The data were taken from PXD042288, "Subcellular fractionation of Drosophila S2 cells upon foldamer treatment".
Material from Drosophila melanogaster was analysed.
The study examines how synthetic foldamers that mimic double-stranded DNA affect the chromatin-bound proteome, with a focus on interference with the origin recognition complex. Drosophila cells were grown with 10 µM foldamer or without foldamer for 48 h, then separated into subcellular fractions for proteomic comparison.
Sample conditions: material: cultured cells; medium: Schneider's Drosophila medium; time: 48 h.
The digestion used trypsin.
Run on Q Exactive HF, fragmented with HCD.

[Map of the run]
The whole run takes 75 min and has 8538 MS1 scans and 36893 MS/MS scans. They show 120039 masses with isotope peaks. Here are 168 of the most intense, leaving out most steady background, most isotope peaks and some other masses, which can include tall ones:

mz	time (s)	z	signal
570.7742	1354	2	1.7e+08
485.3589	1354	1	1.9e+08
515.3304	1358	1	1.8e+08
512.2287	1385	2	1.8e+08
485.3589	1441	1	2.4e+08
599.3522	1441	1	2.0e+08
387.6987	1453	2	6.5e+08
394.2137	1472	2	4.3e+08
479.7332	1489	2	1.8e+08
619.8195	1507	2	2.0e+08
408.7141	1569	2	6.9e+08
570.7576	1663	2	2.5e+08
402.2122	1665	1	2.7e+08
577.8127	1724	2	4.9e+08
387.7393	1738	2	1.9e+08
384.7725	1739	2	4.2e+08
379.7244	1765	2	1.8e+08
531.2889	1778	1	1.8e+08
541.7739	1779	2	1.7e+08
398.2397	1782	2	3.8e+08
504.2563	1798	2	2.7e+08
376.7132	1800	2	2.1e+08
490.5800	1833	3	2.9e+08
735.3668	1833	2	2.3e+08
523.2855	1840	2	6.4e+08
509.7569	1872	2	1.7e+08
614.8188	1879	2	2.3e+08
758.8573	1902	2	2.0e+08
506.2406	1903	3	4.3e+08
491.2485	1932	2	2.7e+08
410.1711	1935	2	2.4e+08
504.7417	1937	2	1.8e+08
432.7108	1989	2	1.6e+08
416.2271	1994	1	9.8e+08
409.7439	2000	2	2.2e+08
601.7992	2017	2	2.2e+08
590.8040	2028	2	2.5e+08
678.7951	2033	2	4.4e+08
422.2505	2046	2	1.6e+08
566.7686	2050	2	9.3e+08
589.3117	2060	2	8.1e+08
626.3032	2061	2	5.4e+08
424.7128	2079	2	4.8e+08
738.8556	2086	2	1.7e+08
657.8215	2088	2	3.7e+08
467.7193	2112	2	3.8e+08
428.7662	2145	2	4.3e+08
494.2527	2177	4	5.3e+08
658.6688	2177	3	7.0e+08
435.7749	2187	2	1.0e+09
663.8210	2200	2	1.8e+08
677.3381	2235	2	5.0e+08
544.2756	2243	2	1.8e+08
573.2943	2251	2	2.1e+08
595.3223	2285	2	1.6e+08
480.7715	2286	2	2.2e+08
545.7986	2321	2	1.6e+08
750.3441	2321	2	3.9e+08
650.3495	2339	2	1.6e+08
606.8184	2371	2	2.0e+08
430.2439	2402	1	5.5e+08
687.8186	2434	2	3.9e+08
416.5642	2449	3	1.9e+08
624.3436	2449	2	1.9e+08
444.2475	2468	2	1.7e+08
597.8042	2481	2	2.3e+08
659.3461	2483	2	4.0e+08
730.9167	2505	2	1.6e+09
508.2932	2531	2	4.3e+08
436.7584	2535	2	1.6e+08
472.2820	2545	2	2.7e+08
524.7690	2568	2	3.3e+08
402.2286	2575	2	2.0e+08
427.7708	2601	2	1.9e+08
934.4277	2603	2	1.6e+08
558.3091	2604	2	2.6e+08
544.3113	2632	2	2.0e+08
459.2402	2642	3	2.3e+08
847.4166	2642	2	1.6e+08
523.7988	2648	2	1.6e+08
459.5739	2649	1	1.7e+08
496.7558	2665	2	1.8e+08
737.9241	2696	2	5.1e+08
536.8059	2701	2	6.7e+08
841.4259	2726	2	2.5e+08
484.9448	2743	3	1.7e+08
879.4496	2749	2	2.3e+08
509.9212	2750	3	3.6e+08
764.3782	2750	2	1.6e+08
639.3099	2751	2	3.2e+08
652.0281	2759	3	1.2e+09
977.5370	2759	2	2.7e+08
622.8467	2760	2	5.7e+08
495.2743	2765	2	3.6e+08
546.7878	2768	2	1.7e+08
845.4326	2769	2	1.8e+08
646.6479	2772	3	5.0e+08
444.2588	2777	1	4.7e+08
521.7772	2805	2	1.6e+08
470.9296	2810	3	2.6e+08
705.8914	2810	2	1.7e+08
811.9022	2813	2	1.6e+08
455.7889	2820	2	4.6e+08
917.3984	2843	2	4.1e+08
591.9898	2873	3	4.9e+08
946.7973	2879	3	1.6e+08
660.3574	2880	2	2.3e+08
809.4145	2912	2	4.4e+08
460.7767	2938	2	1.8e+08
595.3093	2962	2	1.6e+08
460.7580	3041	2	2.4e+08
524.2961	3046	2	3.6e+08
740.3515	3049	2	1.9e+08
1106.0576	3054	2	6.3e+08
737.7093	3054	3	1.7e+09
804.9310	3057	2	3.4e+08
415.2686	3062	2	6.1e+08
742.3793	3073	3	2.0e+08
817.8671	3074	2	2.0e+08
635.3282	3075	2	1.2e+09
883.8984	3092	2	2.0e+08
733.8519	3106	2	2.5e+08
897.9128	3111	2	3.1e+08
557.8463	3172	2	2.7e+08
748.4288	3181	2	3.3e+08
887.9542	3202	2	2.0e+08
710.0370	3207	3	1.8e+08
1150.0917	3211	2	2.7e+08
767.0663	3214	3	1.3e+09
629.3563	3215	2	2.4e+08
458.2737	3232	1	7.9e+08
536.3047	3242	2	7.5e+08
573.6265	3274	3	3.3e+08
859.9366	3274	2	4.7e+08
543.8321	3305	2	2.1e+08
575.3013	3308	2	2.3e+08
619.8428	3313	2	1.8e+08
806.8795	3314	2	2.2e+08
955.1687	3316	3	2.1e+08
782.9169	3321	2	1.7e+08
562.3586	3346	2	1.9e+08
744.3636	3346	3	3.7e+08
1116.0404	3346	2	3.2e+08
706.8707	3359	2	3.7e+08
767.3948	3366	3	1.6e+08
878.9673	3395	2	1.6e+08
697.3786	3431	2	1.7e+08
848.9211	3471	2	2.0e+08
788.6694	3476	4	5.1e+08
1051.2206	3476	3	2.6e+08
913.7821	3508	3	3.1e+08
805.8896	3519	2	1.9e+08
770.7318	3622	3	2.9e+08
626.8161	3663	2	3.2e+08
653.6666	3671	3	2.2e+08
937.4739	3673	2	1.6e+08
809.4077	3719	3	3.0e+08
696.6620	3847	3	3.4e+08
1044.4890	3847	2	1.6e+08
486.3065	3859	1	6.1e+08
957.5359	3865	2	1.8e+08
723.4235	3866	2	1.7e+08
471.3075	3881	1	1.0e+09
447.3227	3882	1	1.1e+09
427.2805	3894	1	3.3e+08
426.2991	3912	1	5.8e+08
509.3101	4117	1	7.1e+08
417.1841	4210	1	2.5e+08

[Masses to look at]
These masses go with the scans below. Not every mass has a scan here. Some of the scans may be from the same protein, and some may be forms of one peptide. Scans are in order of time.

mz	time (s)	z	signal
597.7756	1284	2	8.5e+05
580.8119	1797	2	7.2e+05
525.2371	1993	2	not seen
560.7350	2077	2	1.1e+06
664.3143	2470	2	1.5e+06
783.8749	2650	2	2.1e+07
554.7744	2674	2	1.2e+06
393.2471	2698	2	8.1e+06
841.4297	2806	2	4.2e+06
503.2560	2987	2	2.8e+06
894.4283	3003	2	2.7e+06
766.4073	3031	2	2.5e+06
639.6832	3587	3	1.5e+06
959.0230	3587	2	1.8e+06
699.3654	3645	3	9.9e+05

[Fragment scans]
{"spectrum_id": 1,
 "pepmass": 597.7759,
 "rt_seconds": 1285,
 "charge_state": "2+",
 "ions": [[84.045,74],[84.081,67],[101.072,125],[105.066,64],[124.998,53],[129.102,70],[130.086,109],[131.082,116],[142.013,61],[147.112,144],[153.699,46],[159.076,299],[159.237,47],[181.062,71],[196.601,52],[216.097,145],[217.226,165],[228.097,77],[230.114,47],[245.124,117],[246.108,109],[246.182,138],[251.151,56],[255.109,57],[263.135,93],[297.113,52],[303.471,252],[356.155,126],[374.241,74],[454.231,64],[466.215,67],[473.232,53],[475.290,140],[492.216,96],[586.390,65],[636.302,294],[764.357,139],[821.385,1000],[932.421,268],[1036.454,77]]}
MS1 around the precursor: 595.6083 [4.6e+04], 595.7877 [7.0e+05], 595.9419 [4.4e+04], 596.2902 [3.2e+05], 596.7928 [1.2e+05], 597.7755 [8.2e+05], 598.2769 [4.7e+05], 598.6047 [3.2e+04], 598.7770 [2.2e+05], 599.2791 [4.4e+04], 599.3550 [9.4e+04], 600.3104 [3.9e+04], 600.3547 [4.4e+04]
Explained peaks:
| m/z | ion |
|---|---|
| 84.05 | immonium Q-NH3 |
| 84.08 | immonium K-NH3 |
| 101.07 | immonium Q |
| 129.10 | y1-H2O |
| 130.09 | y1-NH3 |
| 131.08 | a2 |
| 147.11 | y1 |
| 159.08 | b2 |
| 216.10 | internal-SQ |
| 228.10 | b3-H2O |
| 230.11 | internal-TQ |
| 246.11 | b3 |
| 246.18 | y2 |
| 356.16 | b4-H2O |
| 374.24 | y3 |
| 466.22 | y8-H2O 2+ |
| 475.29 | y4 |
| 636.30 | y5 |
| 764.36 | y6 |
| 821.39 | y7 |
| 932.42 | y8-NH3 |
| 1036.45 | y9 |
Ranking:
- TGSQGQC[+58.0055]TQVK	fairly high, 90%
From: Small ribosomal subunit protein eS28 (RpS28b, Q9W334)

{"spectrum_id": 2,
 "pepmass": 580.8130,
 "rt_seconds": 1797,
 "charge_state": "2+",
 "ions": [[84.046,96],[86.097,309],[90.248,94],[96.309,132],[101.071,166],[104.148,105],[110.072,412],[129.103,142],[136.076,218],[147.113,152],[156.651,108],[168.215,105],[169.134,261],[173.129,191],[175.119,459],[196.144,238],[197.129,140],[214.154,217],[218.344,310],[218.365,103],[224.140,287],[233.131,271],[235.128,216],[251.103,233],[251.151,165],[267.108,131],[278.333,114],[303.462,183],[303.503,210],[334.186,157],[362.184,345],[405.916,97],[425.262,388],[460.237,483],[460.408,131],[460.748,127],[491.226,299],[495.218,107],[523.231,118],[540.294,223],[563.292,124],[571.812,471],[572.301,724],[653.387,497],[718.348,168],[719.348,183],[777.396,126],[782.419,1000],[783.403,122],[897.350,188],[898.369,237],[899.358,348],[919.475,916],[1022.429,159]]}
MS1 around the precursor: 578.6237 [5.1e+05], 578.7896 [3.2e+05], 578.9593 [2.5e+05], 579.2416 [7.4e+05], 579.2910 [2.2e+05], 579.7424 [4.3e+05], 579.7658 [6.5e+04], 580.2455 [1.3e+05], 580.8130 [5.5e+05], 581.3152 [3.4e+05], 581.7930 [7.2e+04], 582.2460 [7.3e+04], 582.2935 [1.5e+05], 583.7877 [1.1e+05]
Explained peaks:
| m/z | ion |
|---|---|
| 84.05 | immonium E-H2O |
| 86.10 | immonium L/I |
| 101.07 | a1 |
| 110.07 | immonium H |
| 175.12 | y1 |
| 214.15 | a2 |
| 224.14 | b2-H2O |
| 251.15 | internal-LH |
| 267.11 | internal-HE |
| 362.18 | b3-NH3 |
| 425.26 | y3 |
| 460.24 | y7 2+ |
| 491.23 | b4-NH3 |
| 495.22 | internal-HELD |
| 540.29 | y4 |
| 571.81 | p-H2O 2+ |
| 572.30 | p-NH3 2+ |
| 718.35 | b6-H2O |
| 719.35 | b6-NH3 |
| 782.42 | y6 |
| 919.48 | y7 |
Ranking:
- QLHELDLHR	medium, 80%
- something unlisted	very low, 20%
From: Tubulin-specific chaperone E (Tbce, A1Z6J5), if the peptide is right

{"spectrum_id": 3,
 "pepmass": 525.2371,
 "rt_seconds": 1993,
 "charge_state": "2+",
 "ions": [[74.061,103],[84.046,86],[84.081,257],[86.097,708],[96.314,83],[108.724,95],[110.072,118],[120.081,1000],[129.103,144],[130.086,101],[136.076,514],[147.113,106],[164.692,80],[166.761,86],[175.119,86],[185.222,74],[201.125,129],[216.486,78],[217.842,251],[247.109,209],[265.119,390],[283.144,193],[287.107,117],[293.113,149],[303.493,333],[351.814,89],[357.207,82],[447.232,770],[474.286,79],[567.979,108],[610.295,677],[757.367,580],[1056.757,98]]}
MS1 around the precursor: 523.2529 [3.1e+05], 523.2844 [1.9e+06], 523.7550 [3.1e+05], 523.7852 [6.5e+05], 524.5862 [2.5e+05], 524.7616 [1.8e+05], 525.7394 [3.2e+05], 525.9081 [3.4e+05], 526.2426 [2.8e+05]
Explained peaks:
| m/z | ion |
|---|---|
| 74.06 | immonium T |
| 84.05 | immonium E-H2O |
| 120.08 | immonium F |
| 136.08 | immonium Y |
| 175.12 | y1 |
| 265.12 | a2 |
| 293.11 | b2 |
| 447.23 | y4 |
| 610.30 | y5 |
| 757.37 | y6 |
Ranking:
- EYFYGNTR	high, 98%
From: Protein CLP1 homolog (cbc, Q7K284)

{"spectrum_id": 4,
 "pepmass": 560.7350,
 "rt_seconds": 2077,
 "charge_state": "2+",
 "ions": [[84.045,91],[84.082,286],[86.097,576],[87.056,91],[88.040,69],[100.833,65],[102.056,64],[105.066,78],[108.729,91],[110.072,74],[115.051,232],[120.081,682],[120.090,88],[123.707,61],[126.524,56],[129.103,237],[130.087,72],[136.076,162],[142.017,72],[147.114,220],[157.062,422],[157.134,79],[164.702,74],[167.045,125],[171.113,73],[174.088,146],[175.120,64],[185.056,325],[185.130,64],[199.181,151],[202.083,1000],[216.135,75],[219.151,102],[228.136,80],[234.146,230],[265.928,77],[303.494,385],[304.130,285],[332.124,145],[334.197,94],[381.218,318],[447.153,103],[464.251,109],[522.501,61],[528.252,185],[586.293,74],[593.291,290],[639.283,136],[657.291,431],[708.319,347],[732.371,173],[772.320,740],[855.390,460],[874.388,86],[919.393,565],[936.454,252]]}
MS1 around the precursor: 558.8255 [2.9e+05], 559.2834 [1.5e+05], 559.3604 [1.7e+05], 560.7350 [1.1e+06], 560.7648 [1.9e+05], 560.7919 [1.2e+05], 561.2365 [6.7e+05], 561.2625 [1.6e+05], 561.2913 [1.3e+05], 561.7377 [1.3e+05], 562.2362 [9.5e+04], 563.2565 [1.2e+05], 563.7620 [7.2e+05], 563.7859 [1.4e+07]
Explained peaks:
| m/z | ion |
|---|---|
| 84.05 | immonium E-H2O |
| 84.08 | immonium K-NH3 |
| 87.06 | immonium N |
| 88.04 | immonium D |
| 102.06 | immonium E |
| 120.08 | immonium F |
| 129.10 | y1-H2O |
| 130.09 | y1-NH3 |
| 147.11 | y1 |
| 174.09 | a2 |
| 185.06 | b2-NH3 |
| 202.08 | b2 |
| 216.14 | y2-H2O |
| 234.15 | y2 |
| 332.12 | b3-NH3 |
| 381.22 | y3 |
| 447.15 | b4-NH3 |
| 464.25 | y4-CH4SO |
| 528.25 | y4 |
| 593.29 | y5-CH4SO |
| 639.28 | y5-H2O |
| 657.29 | y5 |
| 708.32 | y6-CH4SO |
| 772.32 | y6 |
| 855.39 | y7-CH4SO |
| 919.39 | y7 |
Ranking:
- SNFDEM[Oxidation]FSK	high, 99%
From: Tubulin-specific chaperone E (Tbce, A1Z6J5)

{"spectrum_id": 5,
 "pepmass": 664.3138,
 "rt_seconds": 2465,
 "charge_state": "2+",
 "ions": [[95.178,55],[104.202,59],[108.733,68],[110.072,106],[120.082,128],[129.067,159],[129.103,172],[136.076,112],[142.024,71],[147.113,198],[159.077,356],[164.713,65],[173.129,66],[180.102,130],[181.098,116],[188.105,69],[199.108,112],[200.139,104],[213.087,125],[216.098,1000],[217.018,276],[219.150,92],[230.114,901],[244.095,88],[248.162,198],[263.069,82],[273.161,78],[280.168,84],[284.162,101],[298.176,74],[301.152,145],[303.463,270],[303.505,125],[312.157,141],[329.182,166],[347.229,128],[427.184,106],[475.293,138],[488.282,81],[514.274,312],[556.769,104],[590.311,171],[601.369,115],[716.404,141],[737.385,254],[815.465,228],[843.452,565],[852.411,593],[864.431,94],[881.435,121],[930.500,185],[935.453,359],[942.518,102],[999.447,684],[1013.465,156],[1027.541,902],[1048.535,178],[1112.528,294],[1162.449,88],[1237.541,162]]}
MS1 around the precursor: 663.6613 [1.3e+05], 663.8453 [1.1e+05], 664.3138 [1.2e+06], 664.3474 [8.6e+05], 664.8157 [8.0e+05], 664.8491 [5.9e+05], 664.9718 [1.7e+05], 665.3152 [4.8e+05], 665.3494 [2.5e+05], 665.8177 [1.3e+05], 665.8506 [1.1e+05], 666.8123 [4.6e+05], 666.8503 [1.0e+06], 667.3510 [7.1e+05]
Explained peaks:
| m/z | ion |
|---|---|
| 120.08 | immonium F |
| 129.10 | y1-H2O |
| 147.11 | y1 |
| 188.11 | a2 |
| 216.10 | b2 |
| 248.16 | y2 |
| 312.16 | b3-NH3 |
| 329.18 | b3 |
| 347.23 | y3 |
| 475.29 | y4 |
| 556.77 | y9 2+ |
| 590.31 | y5 |
| 737.39 | y6 |
| 852.41 | y7 |
| 935.45 | y8-CH4SO |
| 999.45 | y8 |
| 1048.54 | y9-CH4SO |
| 1112.53 | y9 |
Ranking:
- TNIM[Oxidation]DFDQVTK	high, 99%
From: Tubulin-specific chaperone E (Tbce, A1Z6J5)
Looks chimeric with: TGAAPDVDINNIK (2+), giving b2 159.08, b3 230.11, b4 301.15, y4 488.28, y5 601.37, y7 815.47, y9 1027.54

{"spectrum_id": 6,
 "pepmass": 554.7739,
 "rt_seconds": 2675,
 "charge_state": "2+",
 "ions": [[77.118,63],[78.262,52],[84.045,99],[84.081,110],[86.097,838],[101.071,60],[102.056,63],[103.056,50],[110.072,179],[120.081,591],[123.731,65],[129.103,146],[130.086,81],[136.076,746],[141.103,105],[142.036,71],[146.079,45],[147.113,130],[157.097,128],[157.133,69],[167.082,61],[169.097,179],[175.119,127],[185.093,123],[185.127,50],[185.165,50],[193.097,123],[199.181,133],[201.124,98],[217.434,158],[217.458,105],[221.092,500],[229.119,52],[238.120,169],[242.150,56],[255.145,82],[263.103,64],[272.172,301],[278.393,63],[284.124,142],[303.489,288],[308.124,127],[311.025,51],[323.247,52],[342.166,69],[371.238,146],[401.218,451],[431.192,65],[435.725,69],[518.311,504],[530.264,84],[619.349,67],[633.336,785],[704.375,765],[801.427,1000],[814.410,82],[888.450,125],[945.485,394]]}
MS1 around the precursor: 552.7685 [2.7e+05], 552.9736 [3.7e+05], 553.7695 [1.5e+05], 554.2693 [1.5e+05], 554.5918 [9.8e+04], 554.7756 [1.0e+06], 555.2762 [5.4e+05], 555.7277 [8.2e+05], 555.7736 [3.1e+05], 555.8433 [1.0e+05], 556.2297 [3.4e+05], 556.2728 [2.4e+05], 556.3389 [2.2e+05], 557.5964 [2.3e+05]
Explained peaks:
| m/z | ion |
|---|---|
| 120.08 | immonium F |
| 136.08 | immonium Y |
| 141.10 | internal-PA-CO |
| 157.10 | internal-SP-CO |
| 167.08 | internal-SP-H2O |
| 169.10 | internal-PA |
| 175.12 | y1 |
| 185.09 | internal-SP |
| 193.10 | a2 |
| 221.09 | b2 |
| 255.15 | y2-NH3 |
| 263.10 | internal-DF |
| 272.17 | y2 |
| 284.12 | internal-PAD |
| 308.12 | b3 |
| 371.24 | y3 |
| 401.22 | y7 2+ |
| 431.19 | internal-PADF |
| 435.73 | y8-H2O 2+ |
| 518.31 | y4 |
| 530.26 | internal-PADFV |
| 633.34 | y5 |
| 704.38 | y6 |
| 801.43 | y7 |
| 888.45 | y8 |
| 945.49 | y9 |
Ranking:
- YGSPADFVPR	high, 99%
From: Tubulin-specific chaperone E (Tbce, A1Z6J5)

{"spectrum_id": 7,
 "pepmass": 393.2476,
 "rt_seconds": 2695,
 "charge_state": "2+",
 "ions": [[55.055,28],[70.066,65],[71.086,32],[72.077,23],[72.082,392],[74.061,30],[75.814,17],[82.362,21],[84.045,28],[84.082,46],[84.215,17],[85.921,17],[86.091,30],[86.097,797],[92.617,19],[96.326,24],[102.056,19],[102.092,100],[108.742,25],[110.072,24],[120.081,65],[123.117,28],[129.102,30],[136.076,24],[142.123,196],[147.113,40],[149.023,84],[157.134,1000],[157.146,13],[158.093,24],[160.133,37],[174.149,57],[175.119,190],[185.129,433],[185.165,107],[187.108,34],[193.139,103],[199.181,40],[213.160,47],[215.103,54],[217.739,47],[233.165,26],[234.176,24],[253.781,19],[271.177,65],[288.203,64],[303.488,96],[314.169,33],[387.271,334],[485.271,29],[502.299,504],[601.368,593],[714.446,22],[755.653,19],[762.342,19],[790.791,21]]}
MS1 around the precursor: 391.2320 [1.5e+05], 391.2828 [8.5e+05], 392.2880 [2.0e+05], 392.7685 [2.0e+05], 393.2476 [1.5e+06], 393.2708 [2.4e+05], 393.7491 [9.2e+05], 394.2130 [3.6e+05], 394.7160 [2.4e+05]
Explained peaks:
| m/z | ion |
|---|---|
| 72.08 | immonium V |
| 86.10 | immonium L/I |
| 157.13 | a2 |
| 158.09 | y1-NH3 |
| 175.12 | y1 |
| 185.13 | b2 |
| 185.17 | internal-LV-CO |
| 187.11 | internal-VD-CO |
| 213.16 | internal-LV |
| 215.10 | internal-VD |
| 271.18 | y2-NH3 |
| 288.20 | y2 |
| 387.27 | y3 |
| 485.27 | y4-NH3 |
| 502.30 | y4 |
| 601.37 | y5 |
| 714.45 | y6 |
Ranking:
- ALVDVLR	high, 99%
From: ATP-dependent RNA helicase p62 (Rm62, P19109)

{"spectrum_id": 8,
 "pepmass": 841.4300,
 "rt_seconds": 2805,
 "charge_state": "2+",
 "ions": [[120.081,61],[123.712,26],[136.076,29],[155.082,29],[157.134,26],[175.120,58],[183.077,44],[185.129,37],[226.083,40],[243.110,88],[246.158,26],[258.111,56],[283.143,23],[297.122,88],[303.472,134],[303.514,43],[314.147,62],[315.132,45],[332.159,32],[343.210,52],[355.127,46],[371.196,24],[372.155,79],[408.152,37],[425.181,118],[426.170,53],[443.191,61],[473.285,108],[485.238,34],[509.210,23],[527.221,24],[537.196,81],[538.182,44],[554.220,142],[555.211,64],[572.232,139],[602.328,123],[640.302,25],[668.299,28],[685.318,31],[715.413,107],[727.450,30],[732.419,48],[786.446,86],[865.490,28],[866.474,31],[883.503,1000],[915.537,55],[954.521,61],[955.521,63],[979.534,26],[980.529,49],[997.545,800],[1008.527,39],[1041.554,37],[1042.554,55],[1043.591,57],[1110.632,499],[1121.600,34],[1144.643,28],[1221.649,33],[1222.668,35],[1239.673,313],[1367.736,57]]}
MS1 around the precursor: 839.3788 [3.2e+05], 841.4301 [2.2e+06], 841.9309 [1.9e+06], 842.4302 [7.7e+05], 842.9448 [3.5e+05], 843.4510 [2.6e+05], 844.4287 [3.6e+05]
Explained peaks:
| m/z | ion |
|---|---|
| 157.13 | internal-AL-CO |
| 175.12 | y1 |
| 183.08 | b2-H2O |
| 185.13 | internal-AL |
| 243.11 | internal-NQ |
| 246.16 | y2 |
| 258.11 | internal-QE |
| 283.14 | internal-NPA |
| 297.12 | b3-H2O |
| 314.15 | internal-ANQ |
| 315.13 | b3 |
| 371.20 | internal-QEI |
| 372.16 | internal-NQE |
| 425.18 | b4-H2O |
| 443.19 | b4 |
| 473.29 | y4 |
| 485.24 | internal-NQEI |
| 554.22 | b5-H2O |
| 555.21 | b5-NH3 |
| 572.23 | b5 |
| 602.33 | y5 |
| 668.30 | b6-NH3 |
| 685.32 | b6 |
| 715.41 | y6 |
| 786.45 | y7 |
| 865.49 | y8-H2O |
| 866.47 | y8-NH3 |
| 883.50 | y8 |
| 979.53 | y9-H2O |
| 980.53 | y9-NH3 |
| 997.55 | y9 |
| 1110.63 | y10 |
| 1239.67 | y11 |
| 1367.74 | y12 |
Ranking:
- EANQEINPALENLAR	high, 99%
From: ATP-dependent RNA helicase p62 (Rm62, P19109)

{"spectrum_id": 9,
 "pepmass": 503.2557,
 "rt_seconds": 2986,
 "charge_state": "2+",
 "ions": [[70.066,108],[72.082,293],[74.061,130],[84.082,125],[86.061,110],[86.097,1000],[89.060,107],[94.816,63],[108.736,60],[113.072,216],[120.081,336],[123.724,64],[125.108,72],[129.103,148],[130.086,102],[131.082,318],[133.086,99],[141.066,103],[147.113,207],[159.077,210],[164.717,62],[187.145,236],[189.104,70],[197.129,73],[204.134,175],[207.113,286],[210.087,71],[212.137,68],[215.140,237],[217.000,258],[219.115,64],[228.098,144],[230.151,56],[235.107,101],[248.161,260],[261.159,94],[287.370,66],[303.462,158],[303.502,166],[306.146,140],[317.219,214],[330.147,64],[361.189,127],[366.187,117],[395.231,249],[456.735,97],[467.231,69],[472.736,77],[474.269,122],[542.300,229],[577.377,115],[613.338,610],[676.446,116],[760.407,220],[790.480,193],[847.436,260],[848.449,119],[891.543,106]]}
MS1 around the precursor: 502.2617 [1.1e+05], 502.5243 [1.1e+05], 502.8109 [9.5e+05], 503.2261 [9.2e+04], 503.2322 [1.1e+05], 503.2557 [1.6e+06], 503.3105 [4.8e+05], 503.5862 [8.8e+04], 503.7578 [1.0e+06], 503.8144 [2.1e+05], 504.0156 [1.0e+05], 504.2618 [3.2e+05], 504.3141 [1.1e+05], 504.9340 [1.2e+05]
Explained peaks:
| m/z | ion |
|---|---|
| 74.06 | immonium T |
| 84.08 | immonium K-NH3 |
| 120.08 | immonium F |
| 129.10 | y1-H2O |
| 130.09 | y1-NH3 |
| 131.08 | a2 |
| 141.07 | b2-H2O |
| 147.11 | y1 |
| 159.08 | b2 |
| 228.10 | b3-H2O |
| 230.15 | y2-H2O |
| 248.16 | y2 |
| 306.15 | internal-SFA |
| 395.23 | y3 |
| 467.23 | internal-AFFT |
| 542.30 | y4 |
| 613.34 | y5 |
| 760.41 | y6 |
| 847.44 | y7 |
Ranking:
- GTSFAFFTK	high, 99%
From: ATP-dependent RNA helicase p62 (Rm62, P19109)
Looks chimeric with: LTNVFIIGK (2+), giving y2 204.13, b2 215.14, y3 317.22, y5 577.38, y6 676.45, y7 790.48

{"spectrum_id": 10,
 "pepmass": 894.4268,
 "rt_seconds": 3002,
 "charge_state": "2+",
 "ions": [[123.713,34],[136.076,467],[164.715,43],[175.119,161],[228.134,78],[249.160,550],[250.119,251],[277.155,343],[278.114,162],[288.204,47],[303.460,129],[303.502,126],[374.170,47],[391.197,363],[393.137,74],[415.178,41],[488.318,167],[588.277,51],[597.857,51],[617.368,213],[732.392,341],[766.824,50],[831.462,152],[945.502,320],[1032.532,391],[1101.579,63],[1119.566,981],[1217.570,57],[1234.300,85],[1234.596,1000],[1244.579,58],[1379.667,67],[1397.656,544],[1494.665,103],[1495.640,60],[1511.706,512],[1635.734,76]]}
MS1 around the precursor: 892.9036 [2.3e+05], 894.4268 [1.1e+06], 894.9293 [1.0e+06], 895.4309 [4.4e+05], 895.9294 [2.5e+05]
Explained peaks:
| m/z | ion |
|---|---|
| 136.08 | immonium Y |
| 175.12 | y1 |
| 228.13 | internal-LN |
| 249.16 | a2 |
| 250.12 | internal-NY-CO |
| 277.16 | b2 |
| 278.11 | internal-NY |
| 288.20 | y2 |
| 374.17 | b3-NH3 |
| 391.20 | b3 |
| 488.32 | y4 |
| 617.37 | y5 |
| 732.39 | y6 |
| 831.46 | y7 |
| 945.50 | y8 |
| 1032.53 | y9 |
| 1119.57 | y10 |
| 1217.57 | y11-NH3 |
| 1234.60 | y11 |
| 1397.66 | y12 |
| 1494.67 | y13-NH3 |
| 1511.71 | y13 |
Ranking:
- YLNYDSSNVDESLIR	high, 99%
From: Tubulin-specific chaperone E (Tbce, A1Z6J5)

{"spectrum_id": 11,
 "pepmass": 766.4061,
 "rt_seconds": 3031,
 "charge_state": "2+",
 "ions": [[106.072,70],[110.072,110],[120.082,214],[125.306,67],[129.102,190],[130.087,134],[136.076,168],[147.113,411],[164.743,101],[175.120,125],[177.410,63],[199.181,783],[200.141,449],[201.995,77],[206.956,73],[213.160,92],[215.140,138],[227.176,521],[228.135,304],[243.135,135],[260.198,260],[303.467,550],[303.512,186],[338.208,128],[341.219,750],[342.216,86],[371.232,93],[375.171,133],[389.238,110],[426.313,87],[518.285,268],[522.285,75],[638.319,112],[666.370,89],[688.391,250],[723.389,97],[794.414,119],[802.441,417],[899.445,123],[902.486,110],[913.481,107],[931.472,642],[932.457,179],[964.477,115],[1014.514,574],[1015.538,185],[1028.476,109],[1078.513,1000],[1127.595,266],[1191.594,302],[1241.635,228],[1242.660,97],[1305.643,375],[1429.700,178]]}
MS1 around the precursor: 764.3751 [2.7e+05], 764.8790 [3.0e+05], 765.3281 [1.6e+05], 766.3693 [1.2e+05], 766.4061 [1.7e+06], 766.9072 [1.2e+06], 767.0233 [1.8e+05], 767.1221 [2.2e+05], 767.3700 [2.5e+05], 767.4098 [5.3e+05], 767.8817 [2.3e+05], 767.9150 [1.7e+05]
Explained peaks:
| m/z | ion |
|---|---|
| 129.10 | y1-H2O |
| 130.09 | y1-NH3 |
| 147.11 | y1 |
| 199.18 | a2 |
| 200.14 | internal-LN-CO |
| 215.14 | internal-IE-CO |
| 227.18 | b2 |
| 228.14 | internal-LN |
| 243.14 | internal-IE |
| 260.20 | y2 |
| 341.22 | b3 |
| 371.23 | y3-H2O |
| 375.17 | internal-NIM[Oxidation] |
| 389.24 | y3 |
| 518.29 | y4 |
| 688.39 | y6 |
| 802.44 | y7 |
| 931.47 | y8 |
| 1014.51 | b9 |
| 1078.51 | y9 |
| 1127.60 | y10-CH4SO |
| 1191.59 | y10 |
| 1241.64 | y11-CH4SO |
| 1305.64 | y11 |
Ranking:
- LLNIM[Oxidation]ENGIEEIK	high, 99%
From: Tubulin-specific chaperone E (Tbce, A1Z6J5)

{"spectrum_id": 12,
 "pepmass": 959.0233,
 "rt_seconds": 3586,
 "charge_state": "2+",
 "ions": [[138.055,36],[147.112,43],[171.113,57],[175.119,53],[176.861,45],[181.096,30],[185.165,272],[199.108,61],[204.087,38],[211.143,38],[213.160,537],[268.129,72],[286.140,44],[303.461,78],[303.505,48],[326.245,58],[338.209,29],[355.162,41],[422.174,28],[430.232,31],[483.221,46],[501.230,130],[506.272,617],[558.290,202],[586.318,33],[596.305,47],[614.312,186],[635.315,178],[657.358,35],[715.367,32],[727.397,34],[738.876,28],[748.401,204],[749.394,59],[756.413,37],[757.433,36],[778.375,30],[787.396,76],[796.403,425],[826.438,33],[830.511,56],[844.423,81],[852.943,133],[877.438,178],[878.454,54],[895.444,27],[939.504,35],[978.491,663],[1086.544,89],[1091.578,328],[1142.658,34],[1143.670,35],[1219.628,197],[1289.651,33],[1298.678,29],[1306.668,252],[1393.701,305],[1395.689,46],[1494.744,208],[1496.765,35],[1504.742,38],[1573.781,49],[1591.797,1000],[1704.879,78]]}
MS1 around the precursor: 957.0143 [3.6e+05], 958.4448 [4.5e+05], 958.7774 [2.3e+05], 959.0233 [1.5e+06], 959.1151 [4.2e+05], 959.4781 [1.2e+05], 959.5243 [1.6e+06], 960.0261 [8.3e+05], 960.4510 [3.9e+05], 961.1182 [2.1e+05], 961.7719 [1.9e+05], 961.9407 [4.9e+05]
Explained peaks:
| m/z | ion |
|---|---|
| 171.11 | internal-PT-CO |
| 175.12 | y1 |
| 181.10 | internal-PT-H2O |
| 185.17 | a2 |
| 199.11 | internal-PT |
| 211.14 | internal-LP |
| 213.16 | b2 |
| 268.13 | internal-PTS-H2O |
| 286.14 | internal-PTS |
| 326.25 | b3 |
| 430.23 | internal-SQIT |
| 501.23 | internal-PTSSQ |
| 506.27 | y4 |
| 614.31 | internal-PTSSQI |
| 635.32 | y5 |
| 738.88 | y13-H2O 2+ |
| 748.40 | y6 |
| 787.40 | y14-H2O 2+ |
| 796.40 | y14 2+ |
| 844.42 | y15-NH3 2+ |
| 852.94 | y15 2+ |
| 877.44 | y7 |
| 978.49 | y8 |
| 1091.58 | y9 |
| 1219.63 | y10 |
| 1289.65 | y11-NH3 |
| 1306.67 | y11 |
| 1393.70 | y12 |
| 1494.74 | y13 |
| 1573.78 | y14-H2O |
| 1591.80 | y14 |
| 1704.88 | y15 |
Ranking:
- LVLPTSSQITELEPSFR	high, 99%
From: Tubulin-specific chaperone E (Tbce, A1Z6J5)

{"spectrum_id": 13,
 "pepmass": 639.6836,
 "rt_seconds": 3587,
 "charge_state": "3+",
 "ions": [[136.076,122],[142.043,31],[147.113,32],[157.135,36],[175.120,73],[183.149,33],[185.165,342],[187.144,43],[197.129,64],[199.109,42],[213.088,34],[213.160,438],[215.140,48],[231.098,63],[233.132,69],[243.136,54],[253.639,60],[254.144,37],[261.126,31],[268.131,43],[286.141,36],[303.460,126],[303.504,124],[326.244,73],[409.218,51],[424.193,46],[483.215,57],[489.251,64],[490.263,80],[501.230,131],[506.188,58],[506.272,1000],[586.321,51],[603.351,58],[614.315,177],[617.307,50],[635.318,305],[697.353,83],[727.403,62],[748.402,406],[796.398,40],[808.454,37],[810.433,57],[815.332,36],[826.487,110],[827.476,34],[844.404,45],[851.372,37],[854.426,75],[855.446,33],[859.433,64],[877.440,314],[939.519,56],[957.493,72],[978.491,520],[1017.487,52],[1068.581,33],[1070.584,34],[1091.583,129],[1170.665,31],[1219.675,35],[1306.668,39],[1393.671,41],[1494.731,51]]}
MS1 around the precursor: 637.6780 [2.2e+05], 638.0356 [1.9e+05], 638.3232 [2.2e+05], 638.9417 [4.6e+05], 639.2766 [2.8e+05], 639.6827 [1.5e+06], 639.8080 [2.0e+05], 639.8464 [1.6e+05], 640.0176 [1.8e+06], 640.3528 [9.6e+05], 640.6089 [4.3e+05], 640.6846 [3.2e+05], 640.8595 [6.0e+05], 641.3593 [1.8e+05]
The same neutral mass as scan 12, in a different charge state and at about the same time. The peaks in common include scan 12's y5, y6, y7, y8, y9, y11, y13 and y14 2+.
Explained peaks:
| m/z | ion |
|---|---|
| 175.12 | y1 |
| 185.17 | a2 |
| 187.14 | internal-IT-CO |
| 197.13 | internal-IT-H2O |
| 199.11 | internal-PT |
| 213.09 | internal-TE-H2O |
| 213.16 | b2 |
| 215.14 | internal-IT |
| 231.10 | internal-TE |
| 243.14 | internal-EL |
| 253.64 | y4 2+ |
| 268.13 | internal-PTS-H2O |
| 286.14 | internal-PTS |
| 326.24 | b3 |
| 409.22 | y3 |
| 489.25 | y4-NH3 |
| 501.23 | internal-PTSSQ |
| 506.27 | y4 |
| 614.32 | internal-PTSSQI |
| 617.31 | y5-H2O |
| 635.32 | y5 |
| 697.35 | y12 2+ |
| 748.40 | y6 |
| 796.40 | y14 2+ |
| 808.45 | b8-H2O |
| 859.43 | y7-H2O |
| 877.44 | y7 |
| 978.49 | y8 |
| 1091.58 | y9 |
| 1306.67 | y11 |
| 1494.73 | y13 |
Ranking:
- LVLPTSSQITELEPSFR	high, 99%
From: Tubulin-specific chaperone E (Tbce, A1Z6J5)

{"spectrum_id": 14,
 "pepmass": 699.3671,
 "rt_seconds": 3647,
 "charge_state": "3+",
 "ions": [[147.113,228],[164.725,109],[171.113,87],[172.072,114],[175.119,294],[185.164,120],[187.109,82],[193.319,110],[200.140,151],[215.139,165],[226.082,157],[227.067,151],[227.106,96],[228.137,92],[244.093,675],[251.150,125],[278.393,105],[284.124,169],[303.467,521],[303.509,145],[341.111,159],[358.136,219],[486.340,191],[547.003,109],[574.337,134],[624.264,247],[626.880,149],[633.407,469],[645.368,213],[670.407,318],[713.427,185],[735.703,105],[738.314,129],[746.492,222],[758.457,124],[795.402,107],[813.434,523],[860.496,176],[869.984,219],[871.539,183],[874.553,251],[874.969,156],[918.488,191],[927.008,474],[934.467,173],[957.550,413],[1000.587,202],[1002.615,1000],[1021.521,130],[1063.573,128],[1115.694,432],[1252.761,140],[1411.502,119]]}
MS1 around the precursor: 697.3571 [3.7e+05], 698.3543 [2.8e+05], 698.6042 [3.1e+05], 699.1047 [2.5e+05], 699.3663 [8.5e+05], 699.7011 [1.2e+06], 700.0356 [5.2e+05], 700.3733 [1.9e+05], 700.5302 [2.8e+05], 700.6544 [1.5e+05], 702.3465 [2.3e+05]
Explained peaks:
| m/z | ion |
|---|---|
| 175.12 | y1 |
| 200.14 | internal-NI-CO |
| 226.08 | b2-H2O |
| 227.07 | b2-NH3 |
| 228.14 | internal-NI |
| 244.09 | b2 |
| 251.15 | internal-HI |
| 341.11 | b3-NH3 |
| 358.14 | b3 |
| 486.34 | y4 |
| 626.88 | y10 2+ |
| 633.41 | y5 |
| 746.49 | y6 |
| 813.43 | y13 2+ |
| 869.98 | y14 2+ |
| 874.55 | y7 |
| 918.49 | y15-NH3 2+ |
| 927.01 | y15 2+ |
| 1002.62 | y8 |
| 1115.69 | y9 |
| 1252.76 | y10 |
Ranking:
- DQNIDEEHIQQLFLVVR	high, 99%
From: Protein fem-1 homolog B (Fem-1, A1ZBY1)

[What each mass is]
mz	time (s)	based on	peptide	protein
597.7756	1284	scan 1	TGSQGQC[+58.0055]TQVK	RpS28b
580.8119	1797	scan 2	QLHELDLHR (uncertain)	Tbce, if the peptide is right
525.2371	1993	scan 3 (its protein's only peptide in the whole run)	EYFYGNTR	cbc (rests on one peptide)
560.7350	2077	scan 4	SNFDEM[Oxidation]FSK	Tbce
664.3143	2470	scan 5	TNIM[Oxidation]DFDQVTK	Tbce
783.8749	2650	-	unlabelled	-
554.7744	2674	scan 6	YGSPADFVPR	Tbce
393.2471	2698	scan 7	ALVDVLR	Rm62
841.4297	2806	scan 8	EANQEINPALENLAR	Rm62
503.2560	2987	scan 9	GTSFAFFTK	Rm62
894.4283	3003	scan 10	YLNYDSSNVDESLIR	Tbce
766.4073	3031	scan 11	LLNIM[Oxidation]ENGIEEIK	Tbce
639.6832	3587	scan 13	LVLPTSSQITELEPSFR	Tbce
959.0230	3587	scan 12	LVLPTSSQITELEPSFR	Tbce
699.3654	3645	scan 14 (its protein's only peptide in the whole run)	DQNIDEEHIQQLFLVVR	Fem-1 (rests on one peptide)

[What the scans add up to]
- Scans 4, 5, 6, 10, 11, 12 and 13: 6 peptides of Tubulin-specific chaperone E (Tbce, A1Z6J5). These scans cover residues 93-107, 194-210, 271-281, 290-302, 355-363 and 427-436 of its 523 residues. Scan 2 may belong here too.
- Scans 7, 8 and 9: 3 peptides of ATP-dependent RNA helicase p62 (Rm62, P19109). These scans cover residues 628-636 and 644-665 of its 719 residues.